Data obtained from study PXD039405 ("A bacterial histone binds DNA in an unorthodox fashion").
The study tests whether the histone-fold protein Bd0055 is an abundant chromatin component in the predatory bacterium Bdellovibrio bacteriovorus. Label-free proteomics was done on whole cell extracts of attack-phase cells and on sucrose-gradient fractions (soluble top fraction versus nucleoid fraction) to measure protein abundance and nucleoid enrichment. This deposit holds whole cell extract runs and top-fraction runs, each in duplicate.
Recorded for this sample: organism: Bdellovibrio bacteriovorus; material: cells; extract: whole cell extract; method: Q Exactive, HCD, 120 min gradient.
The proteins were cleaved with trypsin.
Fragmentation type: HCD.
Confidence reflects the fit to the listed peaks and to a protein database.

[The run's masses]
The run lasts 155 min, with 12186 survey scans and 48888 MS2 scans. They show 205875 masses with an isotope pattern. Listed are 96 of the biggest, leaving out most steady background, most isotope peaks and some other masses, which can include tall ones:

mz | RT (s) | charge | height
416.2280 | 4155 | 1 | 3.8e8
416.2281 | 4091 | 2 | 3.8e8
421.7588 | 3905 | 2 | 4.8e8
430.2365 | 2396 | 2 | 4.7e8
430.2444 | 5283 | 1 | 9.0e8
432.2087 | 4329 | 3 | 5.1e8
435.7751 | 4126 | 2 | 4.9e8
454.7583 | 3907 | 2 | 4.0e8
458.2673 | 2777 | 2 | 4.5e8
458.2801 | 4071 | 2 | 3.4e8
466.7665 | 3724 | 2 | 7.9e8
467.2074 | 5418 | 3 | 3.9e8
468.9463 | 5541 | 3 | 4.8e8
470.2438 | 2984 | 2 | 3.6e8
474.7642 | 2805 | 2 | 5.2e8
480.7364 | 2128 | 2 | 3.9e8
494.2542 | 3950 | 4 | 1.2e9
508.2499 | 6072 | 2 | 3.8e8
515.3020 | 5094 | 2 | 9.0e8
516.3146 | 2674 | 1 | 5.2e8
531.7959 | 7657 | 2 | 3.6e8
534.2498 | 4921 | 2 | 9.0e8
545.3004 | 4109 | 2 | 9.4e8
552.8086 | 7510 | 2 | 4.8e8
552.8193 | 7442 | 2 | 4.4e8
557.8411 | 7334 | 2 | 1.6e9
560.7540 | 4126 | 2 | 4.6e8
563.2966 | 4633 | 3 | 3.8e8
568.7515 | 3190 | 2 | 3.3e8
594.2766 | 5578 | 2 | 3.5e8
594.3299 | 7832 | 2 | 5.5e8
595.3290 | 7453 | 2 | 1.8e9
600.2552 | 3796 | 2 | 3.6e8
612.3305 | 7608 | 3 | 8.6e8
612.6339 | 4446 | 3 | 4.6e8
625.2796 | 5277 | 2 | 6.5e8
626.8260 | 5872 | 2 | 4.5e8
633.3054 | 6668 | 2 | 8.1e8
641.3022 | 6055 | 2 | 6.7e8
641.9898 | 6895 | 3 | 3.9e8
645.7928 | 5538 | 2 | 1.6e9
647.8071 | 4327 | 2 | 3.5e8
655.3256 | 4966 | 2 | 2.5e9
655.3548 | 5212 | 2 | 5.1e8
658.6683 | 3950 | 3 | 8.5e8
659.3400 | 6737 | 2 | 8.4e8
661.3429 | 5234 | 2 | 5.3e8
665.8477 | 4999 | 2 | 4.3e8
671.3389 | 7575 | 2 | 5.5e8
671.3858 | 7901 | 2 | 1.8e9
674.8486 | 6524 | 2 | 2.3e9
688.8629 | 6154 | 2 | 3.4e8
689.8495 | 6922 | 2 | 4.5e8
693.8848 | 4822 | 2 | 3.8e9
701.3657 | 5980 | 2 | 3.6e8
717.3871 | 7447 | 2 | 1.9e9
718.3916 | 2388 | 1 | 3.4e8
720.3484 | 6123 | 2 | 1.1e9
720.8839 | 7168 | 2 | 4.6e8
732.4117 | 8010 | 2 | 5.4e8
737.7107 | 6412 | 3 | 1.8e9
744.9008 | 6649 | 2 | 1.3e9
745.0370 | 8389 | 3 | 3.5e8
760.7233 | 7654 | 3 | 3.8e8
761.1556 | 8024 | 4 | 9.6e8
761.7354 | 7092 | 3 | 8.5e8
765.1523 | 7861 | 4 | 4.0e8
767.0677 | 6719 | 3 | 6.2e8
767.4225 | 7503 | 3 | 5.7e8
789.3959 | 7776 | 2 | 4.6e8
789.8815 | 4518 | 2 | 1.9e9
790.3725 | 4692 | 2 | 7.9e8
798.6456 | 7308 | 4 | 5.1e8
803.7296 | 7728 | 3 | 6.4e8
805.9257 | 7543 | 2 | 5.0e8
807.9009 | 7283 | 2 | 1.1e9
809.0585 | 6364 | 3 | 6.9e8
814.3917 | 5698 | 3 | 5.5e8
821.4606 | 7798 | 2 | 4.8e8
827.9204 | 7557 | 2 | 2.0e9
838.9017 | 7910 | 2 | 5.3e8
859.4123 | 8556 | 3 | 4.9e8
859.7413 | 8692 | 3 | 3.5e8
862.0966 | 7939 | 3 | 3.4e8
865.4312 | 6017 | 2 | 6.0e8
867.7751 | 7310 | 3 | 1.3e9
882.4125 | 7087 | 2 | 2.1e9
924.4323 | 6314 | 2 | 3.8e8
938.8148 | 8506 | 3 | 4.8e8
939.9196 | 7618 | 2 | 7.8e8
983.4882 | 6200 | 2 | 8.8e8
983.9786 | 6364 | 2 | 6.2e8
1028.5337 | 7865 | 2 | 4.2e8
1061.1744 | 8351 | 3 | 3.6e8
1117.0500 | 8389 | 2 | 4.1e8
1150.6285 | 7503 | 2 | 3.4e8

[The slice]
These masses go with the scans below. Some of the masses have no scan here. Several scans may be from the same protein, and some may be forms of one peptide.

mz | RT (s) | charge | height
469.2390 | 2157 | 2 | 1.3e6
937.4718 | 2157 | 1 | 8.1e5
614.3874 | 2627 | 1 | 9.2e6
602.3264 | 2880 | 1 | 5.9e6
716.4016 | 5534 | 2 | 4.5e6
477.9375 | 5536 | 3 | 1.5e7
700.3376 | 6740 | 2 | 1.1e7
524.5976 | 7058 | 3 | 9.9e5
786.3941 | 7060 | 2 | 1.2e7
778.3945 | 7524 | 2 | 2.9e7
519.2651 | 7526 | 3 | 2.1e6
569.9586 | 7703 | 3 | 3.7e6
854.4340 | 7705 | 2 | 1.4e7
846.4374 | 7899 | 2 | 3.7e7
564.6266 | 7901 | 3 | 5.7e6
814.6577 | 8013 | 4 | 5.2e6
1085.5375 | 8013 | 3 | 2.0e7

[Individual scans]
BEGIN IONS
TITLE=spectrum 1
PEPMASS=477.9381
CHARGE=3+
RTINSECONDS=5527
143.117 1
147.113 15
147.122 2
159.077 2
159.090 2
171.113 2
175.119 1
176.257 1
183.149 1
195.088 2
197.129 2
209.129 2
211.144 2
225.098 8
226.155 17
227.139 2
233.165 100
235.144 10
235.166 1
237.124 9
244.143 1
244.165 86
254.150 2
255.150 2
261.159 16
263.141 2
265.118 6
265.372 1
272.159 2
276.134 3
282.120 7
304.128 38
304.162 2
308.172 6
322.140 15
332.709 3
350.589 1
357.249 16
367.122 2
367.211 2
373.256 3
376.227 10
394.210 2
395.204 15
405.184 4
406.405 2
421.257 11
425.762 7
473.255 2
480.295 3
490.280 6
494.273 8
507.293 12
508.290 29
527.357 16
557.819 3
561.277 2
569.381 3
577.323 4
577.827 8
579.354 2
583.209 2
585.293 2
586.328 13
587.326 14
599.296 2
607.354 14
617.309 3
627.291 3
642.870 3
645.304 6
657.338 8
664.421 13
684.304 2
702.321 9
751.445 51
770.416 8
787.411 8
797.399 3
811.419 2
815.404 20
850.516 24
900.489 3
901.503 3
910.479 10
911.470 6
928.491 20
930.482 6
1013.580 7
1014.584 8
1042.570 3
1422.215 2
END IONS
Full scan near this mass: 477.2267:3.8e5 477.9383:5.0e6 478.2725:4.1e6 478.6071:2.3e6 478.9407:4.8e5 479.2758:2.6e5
Suggested sequence: FLGTYVSHGILPK
Estimated probability: 99%
From: Pyruvate, phosphate dikinase (ppdK, Q6MNT6)
Peaks accounted for: 147.113 y1 | 244.165 y2 | 357.249 y3 | 527.357 y5 | 664.421 y6 | 332.709 y6^2 | 751.445 y7 | 376.227 y7^2 | 850.516 y8 | 425.762 y8^2 | 1013.580 y9 | 507.293 y9^2 | 557.819 y10^2 | 586.328 y11^2 | 642.870 y12^2 | 261.159 b2 | 226.155 y2-H2O | 227.139 y2-NH3 | 577.323 y11-H2O^2 | 233.165 a2 | 143.117 internal LG-CO | 159.077 internal GT | 171.113 internal LG | 183.149 internal LP-CO | 195.088 internal HG | 211.144 internal LP | 225.098 internal SH | 235.144 internal YV-CO | 237.124 internal TY-CO | 254.150 internal LGT-H2O | 263.141 internal YV | 265.118 internal TY | 272.159 internal LGT | 282.120 internal SHG | 304.128 internal GTY-H2O | 308.172 internal HGI | 322.140 internal GTY | 395.204 internal SHGI | 421.257 internal HGIL | 1014.584 y9 13C

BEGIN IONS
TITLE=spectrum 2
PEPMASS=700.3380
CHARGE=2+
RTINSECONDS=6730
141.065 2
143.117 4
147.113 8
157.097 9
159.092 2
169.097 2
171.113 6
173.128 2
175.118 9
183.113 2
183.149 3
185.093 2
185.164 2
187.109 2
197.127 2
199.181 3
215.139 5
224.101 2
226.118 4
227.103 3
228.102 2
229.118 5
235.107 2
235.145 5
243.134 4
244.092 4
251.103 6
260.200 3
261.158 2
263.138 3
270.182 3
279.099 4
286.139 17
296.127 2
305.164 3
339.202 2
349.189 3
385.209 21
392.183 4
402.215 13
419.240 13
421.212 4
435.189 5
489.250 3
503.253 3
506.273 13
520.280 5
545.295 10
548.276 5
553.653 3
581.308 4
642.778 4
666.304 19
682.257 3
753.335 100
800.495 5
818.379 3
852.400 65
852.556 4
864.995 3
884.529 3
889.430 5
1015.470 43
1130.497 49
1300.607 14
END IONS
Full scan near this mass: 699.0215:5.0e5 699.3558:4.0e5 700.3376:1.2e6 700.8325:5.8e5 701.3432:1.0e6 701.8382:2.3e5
Suggested sequence: VGLDYVSC(cam)SPFR
Estimated probability: 99%
From: Pyruvate, phosphate dikinase (ppdK, Q6MNT6)
Peaks accounted for: 175.118 y1 | 419.240 y3 | 506.273 y4 | 666.304 y5 | 753.335 y6 | 852.400 y7 | 1015.470 y8 | 1130.497 y9 | 1300.607 y11 | 157.097 b2 | 270.182 b3 | 385.209 b4 | 548.276 b5 | 305.164 y2-NH3 | 402.215 y3-NH3 | 489.250 y4-NH3 | 520.280 a5 | 143.117 internal GL-CO | 169.097 internal VS-H2O | 171.113 internal GL | 185.093 internal SP | 187.109 internal VS | 229.118 internal LD | 235.145 internal YV-CO | 251.103 internal DY-CO | 263.138 internal YV | 279.099 internal DY | 286.139 internal GLD | 392.183 internal LDY

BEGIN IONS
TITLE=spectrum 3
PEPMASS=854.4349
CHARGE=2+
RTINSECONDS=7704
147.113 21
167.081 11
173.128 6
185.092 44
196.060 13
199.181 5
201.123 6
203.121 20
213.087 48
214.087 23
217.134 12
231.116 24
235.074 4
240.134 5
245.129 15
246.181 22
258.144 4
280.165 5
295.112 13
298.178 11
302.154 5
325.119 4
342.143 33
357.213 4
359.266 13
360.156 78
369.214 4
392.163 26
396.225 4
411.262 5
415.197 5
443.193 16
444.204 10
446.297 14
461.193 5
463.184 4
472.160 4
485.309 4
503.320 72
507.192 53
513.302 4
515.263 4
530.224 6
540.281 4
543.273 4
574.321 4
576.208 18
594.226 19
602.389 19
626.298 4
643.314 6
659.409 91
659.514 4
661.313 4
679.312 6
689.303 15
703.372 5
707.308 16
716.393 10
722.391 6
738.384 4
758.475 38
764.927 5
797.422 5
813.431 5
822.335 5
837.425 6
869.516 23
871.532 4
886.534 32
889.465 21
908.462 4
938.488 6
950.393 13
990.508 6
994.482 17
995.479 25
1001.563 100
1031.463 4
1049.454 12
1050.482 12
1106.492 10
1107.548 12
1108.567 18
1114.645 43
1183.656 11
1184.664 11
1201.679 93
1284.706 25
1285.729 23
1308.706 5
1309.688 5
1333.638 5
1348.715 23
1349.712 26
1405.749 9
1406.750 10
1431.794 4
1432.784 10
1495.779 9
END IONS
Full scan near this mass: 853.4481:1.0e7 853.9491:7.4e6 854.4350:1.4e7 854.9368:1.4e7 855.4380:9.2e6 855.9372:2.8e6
Suggested sequence: DPFM(ox)SIDQVGVGSLVK
Estimated probability: 99%
From: Pyruvate, phosphate dikinase (ppdK, Q6MNT6)
Peaks accounted for: 147.113 y1 | 246.181 y2 | 359.266 y3 | 446.297 y4 | 503.320 y5 | 602.389 y6 | 659.409 y7 | 758.475 y8 | 886.534 y9 | 1001.563 y10 | 1114.645 y11 | 1201.679 y12 | 1348.715 y13 | 1495.779 y14 | 213.087 b2 | 360.156 b3 | 507.192 b4 | 594.226 b5 | 707.308 b6 | 822.335 b7 | 950.393 b8 | 1049.454 b9 | 1106.492 b10 | 485.309 y5-H2O | 869.516 y9-NH3 | 1431.794 y14-CH4SO | 342.143 b3-H2O | 443.193 b4-CH4SO | 530.224 b5-CH4SO | 576.208 b5-H2O | 643.314 b6-CH4SO | 689.303 b6-H2O | 185.092 a2 | 679.312 a6 | 173.128 internal SI-CO | 201.123 internal SI | 217.134 internal PF-CO | 235.074 internal M(ox)S | 240.134 internal GSL-H2O | 245.129 internal PF | 258.144 internal GSL | 295.112 internal FM(ox) | 357.213 internal VGSL | 392.163 internal PFM(ox) | 463.184 internal M(ox)SID | 1349.712 y13 13C

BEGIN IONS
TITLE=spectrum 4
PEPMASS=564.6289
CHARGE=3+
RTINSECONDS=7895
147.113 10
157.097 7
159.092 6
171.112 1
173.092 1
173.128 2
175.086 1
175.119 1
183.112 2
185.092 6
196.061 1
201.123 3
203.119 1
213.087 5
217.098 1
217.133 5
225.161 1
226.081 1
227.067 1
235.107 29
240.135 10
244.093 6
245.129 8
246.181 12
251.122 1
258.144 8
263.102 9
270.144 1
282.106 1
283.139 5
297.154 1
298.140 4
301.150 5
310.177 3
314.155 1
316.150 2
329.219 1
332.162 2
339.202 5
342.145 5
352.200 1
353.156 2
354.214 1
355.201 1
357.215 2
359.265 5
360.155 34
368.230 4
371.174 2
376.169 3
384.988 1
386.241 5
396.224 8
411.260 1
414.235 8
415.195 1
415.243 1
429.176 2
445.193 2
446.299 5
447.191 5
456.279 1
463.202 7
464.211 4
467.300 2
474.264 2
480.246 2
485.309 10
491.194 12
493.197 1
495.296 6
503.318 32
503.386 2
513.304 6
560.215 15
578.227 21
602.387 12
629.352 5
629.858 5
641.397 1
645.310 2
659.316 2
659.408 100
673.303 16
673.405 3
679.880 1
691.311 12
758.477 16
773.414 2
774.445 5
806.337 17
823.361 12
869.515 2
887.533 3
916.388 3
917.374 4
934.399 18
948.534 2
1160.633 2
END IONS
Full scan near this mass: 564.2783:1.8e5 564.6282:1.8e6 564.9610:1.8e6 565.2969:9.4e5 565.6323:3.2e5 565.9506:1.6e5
Compared with scan 3, the neutral mass is about 15.99 Da lighter. Shared peaks include scan 3's y1, y2, y3, y4, y5, y6, y7 and y8. Moved by the same mass: scan 3's b4 to 491.194, b5 to 578.227, b6 to 691.311, b7 to 806.337, b8 to 934.399.
Suggested sequence: DPFMSIDQVGVGSLVK
Estimated probability: 99%
From: Pyruvate, phosphate dikinase (ppdK, Q6MNT6)
Peaks accounted for: 147.113 y1 | 246.181 y2 | 359.265 y3 | 446.299 y4 | 503.318 y5 | 602.387 y6 | 659.408 y7 | 758.477 y8 | 213.087 b2 | 360.155 b3 | 491.194 b4 | 578.227 b5 | 691.311 b6 | 806.337 b7 | 934.399 b8 | 485.309 y5-H2O | 641.397 y7-H2O | 869.515 y9-NH3 | 342.145 b3-H2O | 560.215 b5-H2O | 673.303 b6-H2O | 916.388 b8-H2O | 917.374 b8-NH3 | 185.092 a2 | 332.162 a3 | 463.202 a4 | 157.097 internal VG | 173.128 internal SI-CO | 183.112 internal SI-H2O | 201.123 internal SI | 217.133 internal PF-CO | 240.135 internal GSL-H2O | 244.093 internal DQ | 245.129 internal PF | 258.144 internal GSL | 298.140 internal SID-H2O | 301.150 internal GVGS | 316.150 internal SID | 357.215 internal VGSL | 376.169 internal PFM | 447.191 internal MSID

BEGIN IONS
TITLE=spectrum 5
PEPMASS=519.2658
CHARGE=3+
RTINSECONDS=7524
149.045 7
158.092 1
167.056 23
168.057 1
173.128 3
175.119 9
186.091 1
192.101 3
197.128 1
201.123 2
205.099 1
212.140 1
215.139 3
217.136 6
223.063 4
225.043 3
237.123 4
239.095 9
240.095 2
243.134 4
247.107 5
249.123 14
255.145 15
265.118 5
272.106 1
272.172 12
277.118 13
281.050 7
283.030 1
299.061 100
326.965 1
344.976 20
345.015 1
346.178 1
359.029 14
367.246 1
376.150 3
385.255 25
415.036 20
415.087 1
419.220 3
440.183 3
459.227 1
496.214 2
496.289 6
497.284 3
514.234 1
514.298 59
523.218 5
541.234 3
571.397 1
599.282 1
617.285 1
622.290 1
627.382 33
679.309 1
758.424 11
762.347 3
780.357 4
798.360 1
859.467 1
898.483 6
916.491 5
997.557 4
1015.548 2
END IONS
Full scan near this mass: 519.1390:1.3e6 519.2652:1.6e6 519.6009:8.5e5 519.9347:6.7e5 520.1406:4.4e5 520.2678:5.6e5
Suggested sequence: FEYTVGTMIELPR
Estimated probability: 99%
From: Pyruvate, phosphate dikinase (ppdK, Q6MNT6)
Peaks accounted for: 175.119 y1 | 272.172 y2 | 385.255 y3 | 514.298 y4 | 627.382 y5 | 758.424 y6 | 859.467 y7 | 916.491 y8 | 277.118 b2 | 440.183 b3 | 541.234 b4 | 798.360 b7 | 158.092 y1-NH3 | 255.145 y2-NH3 | 367.246 y3-H2O | 496.289 y4-H2O | 898.483 y8-H2O | 997.557 y9-H2O | 523.218 b4-H2O | 622.290 b5-H2O | 679.309 b6-H2O | 780.357 b7-H2O | 249.123 a2 | 173.128 internal TV-CO | 201.123 internal TV | 215.139 internal IE-CO | 237.123 internal YT-CO | 243.134 internal IE | 247.107 internal YT-H2O | 265.118 internal YT | 346.178 internal TMI

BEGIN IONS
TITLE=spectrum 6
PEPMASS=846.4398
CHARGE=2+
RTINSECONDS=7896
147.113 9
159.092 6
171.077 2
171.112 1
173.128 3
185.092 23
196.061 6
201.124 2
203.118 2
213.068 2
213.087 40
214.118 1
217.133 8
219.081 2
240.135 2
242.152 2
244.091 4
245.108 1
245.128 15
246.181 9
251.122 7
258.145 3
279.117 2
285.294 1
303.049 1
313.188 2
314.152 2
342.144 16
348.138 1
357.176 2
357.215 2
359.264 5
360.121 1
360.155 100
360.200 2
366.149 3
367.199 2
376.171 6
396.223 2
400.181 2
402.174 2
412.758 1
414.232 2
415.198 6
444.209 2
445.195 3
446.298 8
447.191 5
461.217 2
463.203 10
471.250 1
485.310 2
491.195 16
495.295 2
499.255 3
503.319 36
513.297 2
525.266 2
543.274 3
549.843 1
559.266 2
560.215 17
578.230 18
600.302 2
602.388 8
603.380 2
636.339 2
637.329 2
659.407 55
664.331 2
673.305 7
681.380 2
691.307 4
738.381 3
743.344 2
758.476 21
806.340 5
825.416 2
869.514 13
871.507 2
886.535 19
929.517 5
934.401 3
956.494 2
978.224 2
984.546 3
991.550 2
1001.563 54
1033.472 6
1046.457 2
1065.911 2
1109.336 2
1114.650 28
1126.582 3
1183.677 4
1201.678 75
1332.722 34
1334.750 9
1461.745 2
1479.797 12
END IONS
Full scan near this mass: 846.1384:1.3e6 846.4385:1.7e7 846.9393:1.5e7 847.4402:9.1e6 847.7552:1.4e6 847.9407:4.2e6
The same neutral mass as scan 4, at another charge and at about the same time. Recurring here: that scan's y1, y2, y3, y4, y5, y6, y7 and y8.
Suggested sequence: DPFMSIDQVGVGSLVK
Estimated probability: 99%
From: Pyruvate, phosphate dikinase (ppdK, Q6MNT6)
Peaks accounted for: 147.113 y1 | 246.181 y2 | 359.264 y3 | 446.298 y4 | 503.319 y5 | 602.388 y6 | 659.407 y7 | 758.476 y8 | 886.535 y9 | 1001.563 y10 | 1114.650 y11 | 1201.678 y12 | 1332.722 y13 | 1479.797 y14 | 213.087 b2 | 360.155 b3 | 491.195 b4 | 578.230 b5 | 691.307 b6 | 806.340 b7 | 934.401 b8 | 1033.472 b9 | 485.310 y5-H2O | 869.514 y9-NH3 | 984.546 y10-NH3 | 1183.677 y12-H2O | 342.144 b3-H2O | 560.215 b5-H2O | 673.305 b6-H2O | 185.092 a2 | 463.203 a4 | 173.128 internal SI-CO | 201.124 internal SI | 214.118 internal GVG | 217.133 internal PF-CO | 219.081 internal MS | 240.135 internal GSL-H2O | 244.091 internal DQ | 245.128 internal PF | 251.122 internal FM-CO | 258.145 internal GSL | 279.117 internal FM | 313.188 internal VGVG | 348.138 internal FMS-H2O | 357.176 internal IDQ | 357.215 internal VGSL | 366.149 internal FMS | 376.171 internal PFM | 400.181 internal DQVG | 444.209 internal SIDQ | 447.191 internal MSID

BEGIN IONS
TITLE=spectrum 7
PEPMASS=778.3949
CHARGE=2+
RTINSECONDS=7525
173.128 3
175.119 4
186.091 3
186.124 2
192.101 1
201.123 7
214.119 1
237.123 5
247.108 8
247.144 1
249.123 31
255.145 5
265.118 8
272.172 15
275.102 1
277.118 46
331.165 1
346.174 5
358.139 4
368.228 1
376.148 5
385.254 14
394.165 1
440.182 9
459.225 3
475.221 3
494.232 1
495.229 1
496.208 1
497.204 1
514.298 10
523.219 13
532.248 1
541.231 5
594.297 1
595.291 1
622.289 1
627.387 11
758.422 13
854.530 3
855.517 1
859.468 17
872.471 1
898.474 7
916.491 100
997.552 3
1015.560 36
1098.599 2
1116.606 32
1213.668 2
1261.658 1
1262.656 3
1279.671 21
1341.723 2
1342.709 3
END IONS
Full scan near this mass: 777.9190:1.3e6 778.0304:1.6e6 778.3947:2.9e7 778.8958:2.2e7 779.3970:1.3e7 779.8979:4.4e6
Same neutral mass as scan 5, in a different charge state and at about the same time. The peaks in common include scan 5's y1, y2, y3, y4, y5, y6, y7 and y8.
Suggested sequence: FEYTVGTMIELPR
Estimated probability: 99%
From: Pyruvate, phosphate dikinase (ppdK, Q6MNT6)
Peaks accounted for: 175.119 y1 | 272.172 y2 | 385.254 y3 | 514.298 y4 | 627.387 y5 | 758.422 y6 | 859.468 y7 | 916.491 y8 | 1015.560 y9 | 1116.606 y10 | 1279.671 y11 | 277.118 b2 | 440.182 b3 | 541.231 b4 | 255.145 y2-NH3 | 368.228 y3-NH3 | 898.474 y8-H2O | 997.552 y9-H2O | 1098.599 y10-H2O | 1261.658 y11-H2O | 523.219 b4-H2O | 622.289 b5-H2O | 249.123 a2 | 173.128 internal TV-CO | 201.123 internal TV | 237.123 internal YT-CO | 247.108 internal YT-H2O | 265.118 internal YT | 475.221 internal TMIE

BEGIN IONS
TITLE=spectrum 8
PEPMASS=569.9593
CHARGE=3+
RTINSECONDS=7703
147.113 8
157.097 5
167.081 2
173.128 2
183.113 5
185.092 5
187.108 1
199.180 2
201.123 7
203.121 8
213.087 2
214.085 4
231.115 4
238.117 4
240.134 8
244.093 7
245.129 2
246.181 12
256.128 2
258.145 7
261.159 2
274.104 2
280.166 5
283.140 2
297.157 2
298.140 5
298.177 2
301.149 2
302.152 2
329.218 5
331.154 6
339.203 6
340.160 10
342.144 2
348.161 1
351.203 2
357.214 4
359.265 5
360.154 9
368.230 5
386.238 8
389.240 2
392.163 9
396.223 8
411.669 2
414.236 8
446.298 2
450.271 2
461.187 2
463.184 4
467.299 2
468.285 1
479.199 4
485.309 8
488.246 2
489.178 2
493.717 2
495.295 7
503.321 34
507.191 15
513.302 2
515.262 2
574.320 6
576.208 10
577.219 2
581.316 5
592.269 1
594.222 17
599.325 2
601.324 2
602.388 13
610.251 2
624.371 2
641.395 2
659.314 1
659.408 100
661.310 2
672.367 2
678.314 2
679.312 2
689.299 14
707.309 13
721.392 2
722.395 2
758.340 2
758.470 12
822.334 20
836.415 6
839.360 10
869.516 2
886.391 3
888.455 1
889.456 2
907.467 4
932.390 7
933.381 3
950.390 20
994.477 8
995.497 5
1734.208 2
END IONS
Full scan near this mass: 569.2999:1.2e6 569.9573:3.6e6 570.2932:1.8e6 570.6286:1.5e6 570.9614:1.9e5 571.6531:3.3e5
Same neutral mass as scan 3, in a different charge state and at about the same time. Shared peaks include that scan's y1, y2, y3, y4, y5, y6, y7 and y8.
Suggested sequence: DPFM(ox)SIDQVGVGSLVK
Estimated probability: 99%
From: Pyruvate, phosphate dikinase (ppdK, Q6MNT6)
Peaks accounted for: 147.113 y1 | 246.181 y2 | 359.265 y3 | 446.298 y4 | 503.321 y5 | 602.388 y6 | 659.408 y7 | 758.470 y8 | 213.087 b2 | 360.154 b3 | 507.191 b4 | 594.222 b5 | 707.309 b6 | 822.334 b7 | 950.390 b8 | 485.309 y5-H2O | 641.395 y7-H2O | 869.516 y9-NH3 | 342.144 b3-H2O | 489.178 b4-H2O | 576.208 b5-H2O | 689.299 b6-H2O | 758.340 b7-CH4SO | 886.391 b8-CH4SO | 932.390 b8-H2O | 185.092 a2 | 479.199 a4 | 679.312 a6 | 157.097 internal VG | 173.128 internal SI-CO | 183.113 internal SI-H2O | 201.123 internal SI | 240.134 internal GSL-H2O | 244.093 internal DQ | 245.129 internal PF | 258.145 internal GSL | 301.149 internal GVGS | 348.161 internal M(ox)SI | 357.214 internal VGSL | 392.163 internal PFM(ox) | 463.184 internal M(ox)SID

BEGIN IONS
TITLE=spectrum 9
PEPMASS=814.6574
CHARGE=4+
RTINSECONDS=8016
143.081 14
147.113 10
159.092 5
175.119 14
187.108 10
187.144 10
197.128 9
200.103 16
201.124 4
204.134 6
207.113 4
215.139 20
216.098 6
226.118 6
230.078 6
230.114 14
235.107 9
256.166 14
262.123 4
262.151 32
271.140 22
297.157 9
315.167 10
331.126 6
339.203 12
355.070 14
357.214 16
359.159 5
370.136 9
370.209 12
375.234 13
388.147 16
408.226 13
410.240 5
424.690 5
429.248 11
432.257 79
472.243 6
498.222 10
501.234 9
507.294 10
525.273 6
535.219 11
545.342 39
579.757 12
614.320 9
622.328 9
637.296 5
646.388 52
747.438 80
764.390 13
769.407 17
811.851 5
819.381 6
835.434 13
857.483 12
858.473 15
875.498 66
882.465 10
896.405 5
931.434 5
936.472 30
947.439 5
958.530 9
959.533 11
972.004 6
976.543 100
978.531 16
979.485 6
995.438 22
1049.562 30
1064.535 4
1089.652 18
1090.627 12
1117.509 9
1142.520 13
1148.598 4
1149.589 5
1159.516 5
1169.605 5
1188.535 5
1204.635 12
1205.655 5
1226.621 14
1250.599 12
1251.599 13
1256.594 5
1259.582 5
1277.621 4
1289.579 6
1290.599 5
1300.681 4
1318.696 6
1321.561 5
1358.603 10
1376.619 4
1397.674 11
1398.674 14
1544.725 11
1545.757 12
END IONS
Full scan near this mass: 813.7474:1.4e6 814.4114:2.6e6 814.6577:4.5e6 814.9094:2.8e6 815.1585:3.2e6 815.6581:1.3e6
Suggested sequence: AAITADAIAEHADFFSFGTNDLTQTTLGLSR at M+1
Estimated probability: 99%
From: Pyruvate, phosphate dikinase (ppdK, Q6MNT6)
Peaks accounted for: 175.119 y1 | 262.151 y2 | 375.234 y3 | 432.257 y4 | 545.342 y5 | 646.388 y6 | 747.438 y7 | 875.498 y8 | 976.543 y9 | 1318.696 y12 | 143.081 b2 | 256.166 b3 | 357.214 b4 | 614.320 b7 | 1064.535 b11 | 1250.599 b13 | 1397.674 b14 | 1544.725 b15 | 857.483 y8-H2O | 858.473 y8-NH3 | 429.248 y8-H2O^2 | 958.530 y9-H2O | 1300.681 y12-H2O | 339.203 b4-H2O | 410.240 b5-H2O | 525.273 b6-H2O | 187.144 internal IT-CO | 197.128 internal IT-H2O | 201.124 internal LS | 207.113 internal FS-CO | 215.139 internal IT | 216.098 internal TN | 230.078 internal ND | 230.114 internal TQ | 235.107 internal FS | 331.126 internal TND | 359.159 internal TADA | 388.147 internal GTND | 959.533 y9-H2O 13C | 1251.599 b13 13C | 1398.674 b14 13C

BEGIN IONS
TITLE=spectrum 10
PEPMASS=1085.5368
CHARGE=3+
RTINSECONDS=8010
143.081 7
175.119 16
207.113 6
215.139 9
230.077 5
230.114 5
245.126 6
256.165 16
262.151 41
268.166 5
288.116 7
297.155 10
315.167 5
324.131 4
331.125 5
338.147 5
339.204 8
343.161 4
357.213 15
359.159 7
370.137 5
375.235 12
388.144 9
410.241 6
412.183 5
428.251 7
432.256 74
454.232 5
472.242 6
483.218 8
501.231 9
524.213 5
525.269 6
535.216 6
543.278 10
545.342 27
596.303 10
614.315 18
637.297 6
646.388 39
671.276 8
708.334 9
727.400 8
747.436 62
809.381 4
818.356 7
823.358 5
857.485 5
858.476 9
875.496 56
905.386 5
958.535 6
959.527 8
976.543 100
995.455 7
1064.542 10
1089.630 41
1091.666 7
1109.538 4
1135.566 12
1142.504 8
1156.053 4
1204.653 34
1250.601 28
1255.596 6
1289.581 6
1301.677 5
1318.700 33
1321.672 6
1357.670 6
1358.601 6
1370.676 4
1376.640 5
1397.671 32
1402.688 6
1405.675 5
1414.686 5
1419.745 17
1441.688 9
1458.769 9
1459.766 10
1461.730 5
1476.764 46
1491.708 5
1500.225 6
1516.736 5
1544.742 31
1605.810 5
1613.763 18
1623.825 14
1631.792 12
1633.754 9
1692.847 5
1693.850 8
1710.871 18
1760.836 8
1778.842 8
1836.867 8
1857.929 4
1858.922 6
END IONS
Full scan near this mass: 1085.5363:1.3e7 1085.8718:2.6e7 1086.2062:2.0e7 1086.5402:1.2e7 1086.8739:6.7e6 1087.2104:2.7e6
Suggested sequence: AAITADAIAEHADFFSFGTNDLTQTTLGLSR
Estimated probability: 99%
From: Pyruvate, phosphate dikinase (ppdK, Q6MNT6)
Peaks accounted for: 175.119 y1 | 262.151 y2 | 375.235 y3 | 432.256 y4 | 545.342 y5 | 646.388 y6 | 747.436 y7 | 875.496 y8 | 976.543 y9 | 1089.630 y10 | 1204.653 y11 | 1318.700 y12 | 1419.745 y13 | 1476.764 y14 | 1623.825 y15 | 1710.871 y16 | 1857.929 y17 | 1500.225 y28^2 | 143.081 b2 | 256.165 b3 | 357.213 b4 | 428.251 b5 | 543.278 b6 | 614.315 b7 | 727.400 b8 | 1064.542 b11 | 1135.566 b12 | 1250.601 b13 | 1397.671 b14 | 1544.742 b15 | 1778.842 b17 | 245.126 y2-NH3 | 857.485 y8-H2O | 858.476 y8-NH3 | 958.535 y9-H2O | 1301.677 y12-NH3 | 1605.810 y15-H2O | 1692.847 y16-H2O | 1693.850 y16-NH3 | 1156.053 y21-NH3^2 | 1255.596 y23-H2O^2 | 1405.675 y26-NH3^2 | 1491.708 y28-NH3^2 | 339.204 b4-H2O | 410.241 b5-H2O | 525.269 b6-H2O | 596.303 b7-H2O | 1613.763 b16-H2O | 1760.836 b17-H2O | 1516.736 a15 | 215.139 internal IT | 230.077 internal ND | 230.114 internal TQ | 324.131 internal HAD | 331.125 internal TND | 338.147 internal AEH | 343.161 internal NDL | 359.159 internal TADA | 388.144 internal GTND | 1858.922 y17 13C

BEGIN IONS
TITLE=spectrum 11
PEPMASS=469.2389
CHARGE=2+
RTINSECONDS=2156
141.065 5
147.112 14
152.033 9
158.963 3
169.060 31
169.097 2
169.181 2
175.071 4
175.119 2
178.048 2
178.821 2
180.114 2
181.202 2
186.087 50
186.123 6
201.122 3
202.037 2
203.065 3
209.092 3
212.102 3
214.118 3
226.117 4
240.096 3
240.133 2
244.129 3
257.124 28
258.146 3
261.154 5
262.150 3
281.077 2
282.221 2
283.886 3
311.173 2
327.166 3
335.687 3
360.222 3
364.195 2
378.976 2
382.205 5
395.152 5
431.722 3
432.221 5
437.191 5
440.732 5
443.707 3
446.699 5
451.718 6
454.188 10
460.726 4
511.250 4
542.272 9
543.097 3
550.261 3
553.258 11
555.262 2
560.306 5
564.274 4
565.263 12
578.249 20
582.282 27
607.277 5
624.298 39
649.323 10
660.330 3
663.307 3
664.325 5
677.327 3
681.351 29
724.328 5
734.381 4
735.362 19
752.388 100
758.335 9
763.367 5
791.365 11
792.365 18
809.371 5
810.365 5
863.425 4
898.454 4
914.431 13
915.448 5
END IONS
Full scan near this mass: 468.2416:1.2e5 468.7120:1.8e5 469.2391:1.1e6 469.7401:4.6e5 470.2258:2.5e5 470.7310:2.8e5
Suggested sequence: GQAVAEVNK with a sodium ion in place of a proton (+21.982 Da); the site is not settled
Estimated probability: 90%
From: Pyruvate, phosphate dikinase (ppdK, Q6MNT6)
Peaks accounted for: 147.112 y1 | 261.154 y2 | 360.222 y3 | 511.250 y4 | 582.282 y5 | 681.351 y6 | 752.388 y7 | 440.732 y8^2 | 186.087 b2 | 257.124 b3 | 578.249 b6 | 677.327 b7 | 791.365 b8 | 244.129 y2-NH3 | 564.274 y5-H2O | 565.263 y5-NH3 | 664.325 y6-NH3 | 734.381 y7-H2O | 735.362 y7-NH3 | 863.425 y8-NH3 | 431.722 y8-H2O^2 | 169.060 b2-NH3 | 240.096 b3-NH3 | 550.261 a6 | 649.323 a7 | 763.367 a8 | 460.726 precursor-NH3^2 | 186.123 internal VN-CO | 214.118 internal VN

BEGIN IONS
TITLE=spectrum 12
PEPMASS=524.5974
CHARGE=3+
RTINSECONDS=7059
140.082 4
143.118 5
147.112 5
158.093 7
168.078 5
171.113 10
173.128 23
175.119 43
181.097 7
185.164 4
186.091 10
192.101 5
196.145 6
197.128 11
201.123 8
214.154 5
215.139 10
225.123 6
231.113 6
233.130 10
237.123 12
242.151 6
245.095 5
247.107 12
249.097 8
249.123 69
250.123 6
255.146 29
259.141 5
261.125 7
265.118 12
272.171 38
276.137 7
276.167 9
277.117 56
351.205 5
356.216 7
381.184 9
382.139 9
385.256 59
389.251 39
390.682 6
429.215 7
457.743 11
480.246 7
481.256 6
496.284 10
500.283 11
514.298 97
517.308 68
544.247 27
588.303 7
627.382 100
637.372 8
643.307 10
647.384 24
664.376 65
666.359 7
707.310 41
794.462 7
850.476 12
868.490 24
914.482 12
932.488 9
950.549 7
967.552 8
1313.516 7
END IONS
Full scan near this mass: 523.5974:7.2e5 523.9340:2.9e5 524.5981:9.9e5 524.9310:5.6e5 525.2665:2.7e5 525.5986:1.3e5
Against scan 5, the neutral mass is about 15.99 Da heavier. The peaks in common include scan 5's b2, y1, y2, y3, y4 and y5. Moved by the same mass: scan 5's y8 to 932.488.
Suggested sequence: FEYTVGTM(ox)IELPR
Estimated probability: 99%
From: Pyruvate, phosphate dikinase (ppdK, Q6MNT6)
Peaks accounted for: 175.119 y1 | 272.171 y2 | 385.256 y3 | 514.298 y4 | 627.382 y5 | 932.488 y8 | 277.117 b2 | 158.093 y1-NH3 | 255.146 y2-NH3 | 496.284 y4-H2O | 868.490 y8-CH4SO | 914.482 y8-H2O | 457.743 y8-H2O^2 | 967.552 y9-CH4SO | 249.123 a2 | 173.128 internal TV-CO | 201.123 internal TV | 237.123 internal YT-CO | 247.107 internal YT-H2O | 265.118 internal YT | 356.216 internal IEL
Looks chimeric with: YPM(ox)LADPTFQLTR, charge 3, m/z 523.60; its peaks: 261.125 b2 | 276.167 y2 | 389.251 y3 | 517.308 y4 | 664.376 y5 | 707.310 b6

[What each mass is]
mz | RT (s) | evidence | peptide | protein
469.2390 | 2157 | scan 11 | GQAVAEVNK + a sodium ion in place of a proton (+21.982 Da) (site open) | ppdK
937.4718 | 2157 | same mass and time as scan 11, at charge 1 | GQAVAEVNK + a sodium ion in place of a proton (+21.982 Da) (site open) | ppdK
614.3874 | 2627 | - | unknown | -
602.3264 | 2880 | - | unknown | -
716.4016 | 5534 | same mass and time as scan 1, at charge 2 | FLGTYVSHGILPK | ppdK
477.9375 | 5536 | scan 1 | FLGTYVSHGILPK | ppdK
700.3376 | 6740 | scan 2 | VGLDYVSC(cam)SPFR | ppdK
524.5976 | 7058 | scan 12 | FEYTVGTM(ox)IELPR | ppdK
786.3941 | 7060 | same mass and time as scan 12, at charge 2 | FEYTVGTM(ox)IELPR | ppdK
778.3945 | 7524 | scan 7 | FEYTVGTMIELPR | ppdK
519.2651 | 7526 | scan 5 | FEYTVGTMIELPR | ppdK
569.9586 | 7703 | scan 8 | DPFM(ox)SIDQVGVGSLVK | ppdK
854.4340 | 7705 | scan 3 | DPFM(ox)SIDQVGVGSLVK | ppdK
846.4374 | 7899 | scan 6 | DPFMSIDQVGVGSLVK | ppdK
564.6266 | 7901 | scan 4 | DPFMSIDQVGVGSLVK | ppdK
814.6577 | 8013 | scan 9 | AAITADAIAEHADFFSFGTNDLTQTTLGLSR at M+1 | ppdK
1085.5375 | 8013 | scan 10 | AAITADAIAEHADFFSFGTNDLTQTTLGLSR | ppdK

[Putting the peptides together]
- Scans 1, 2, 3, 4, 5, 6, 7, 8, 9, 10, 11 and 12: 6 peptides of Pyruvate, phosphate dikinase (ppdK, Q6MNT6). These scans cover residues 745-753, 762-805, 811-839 and 873-884 of its 903 residues.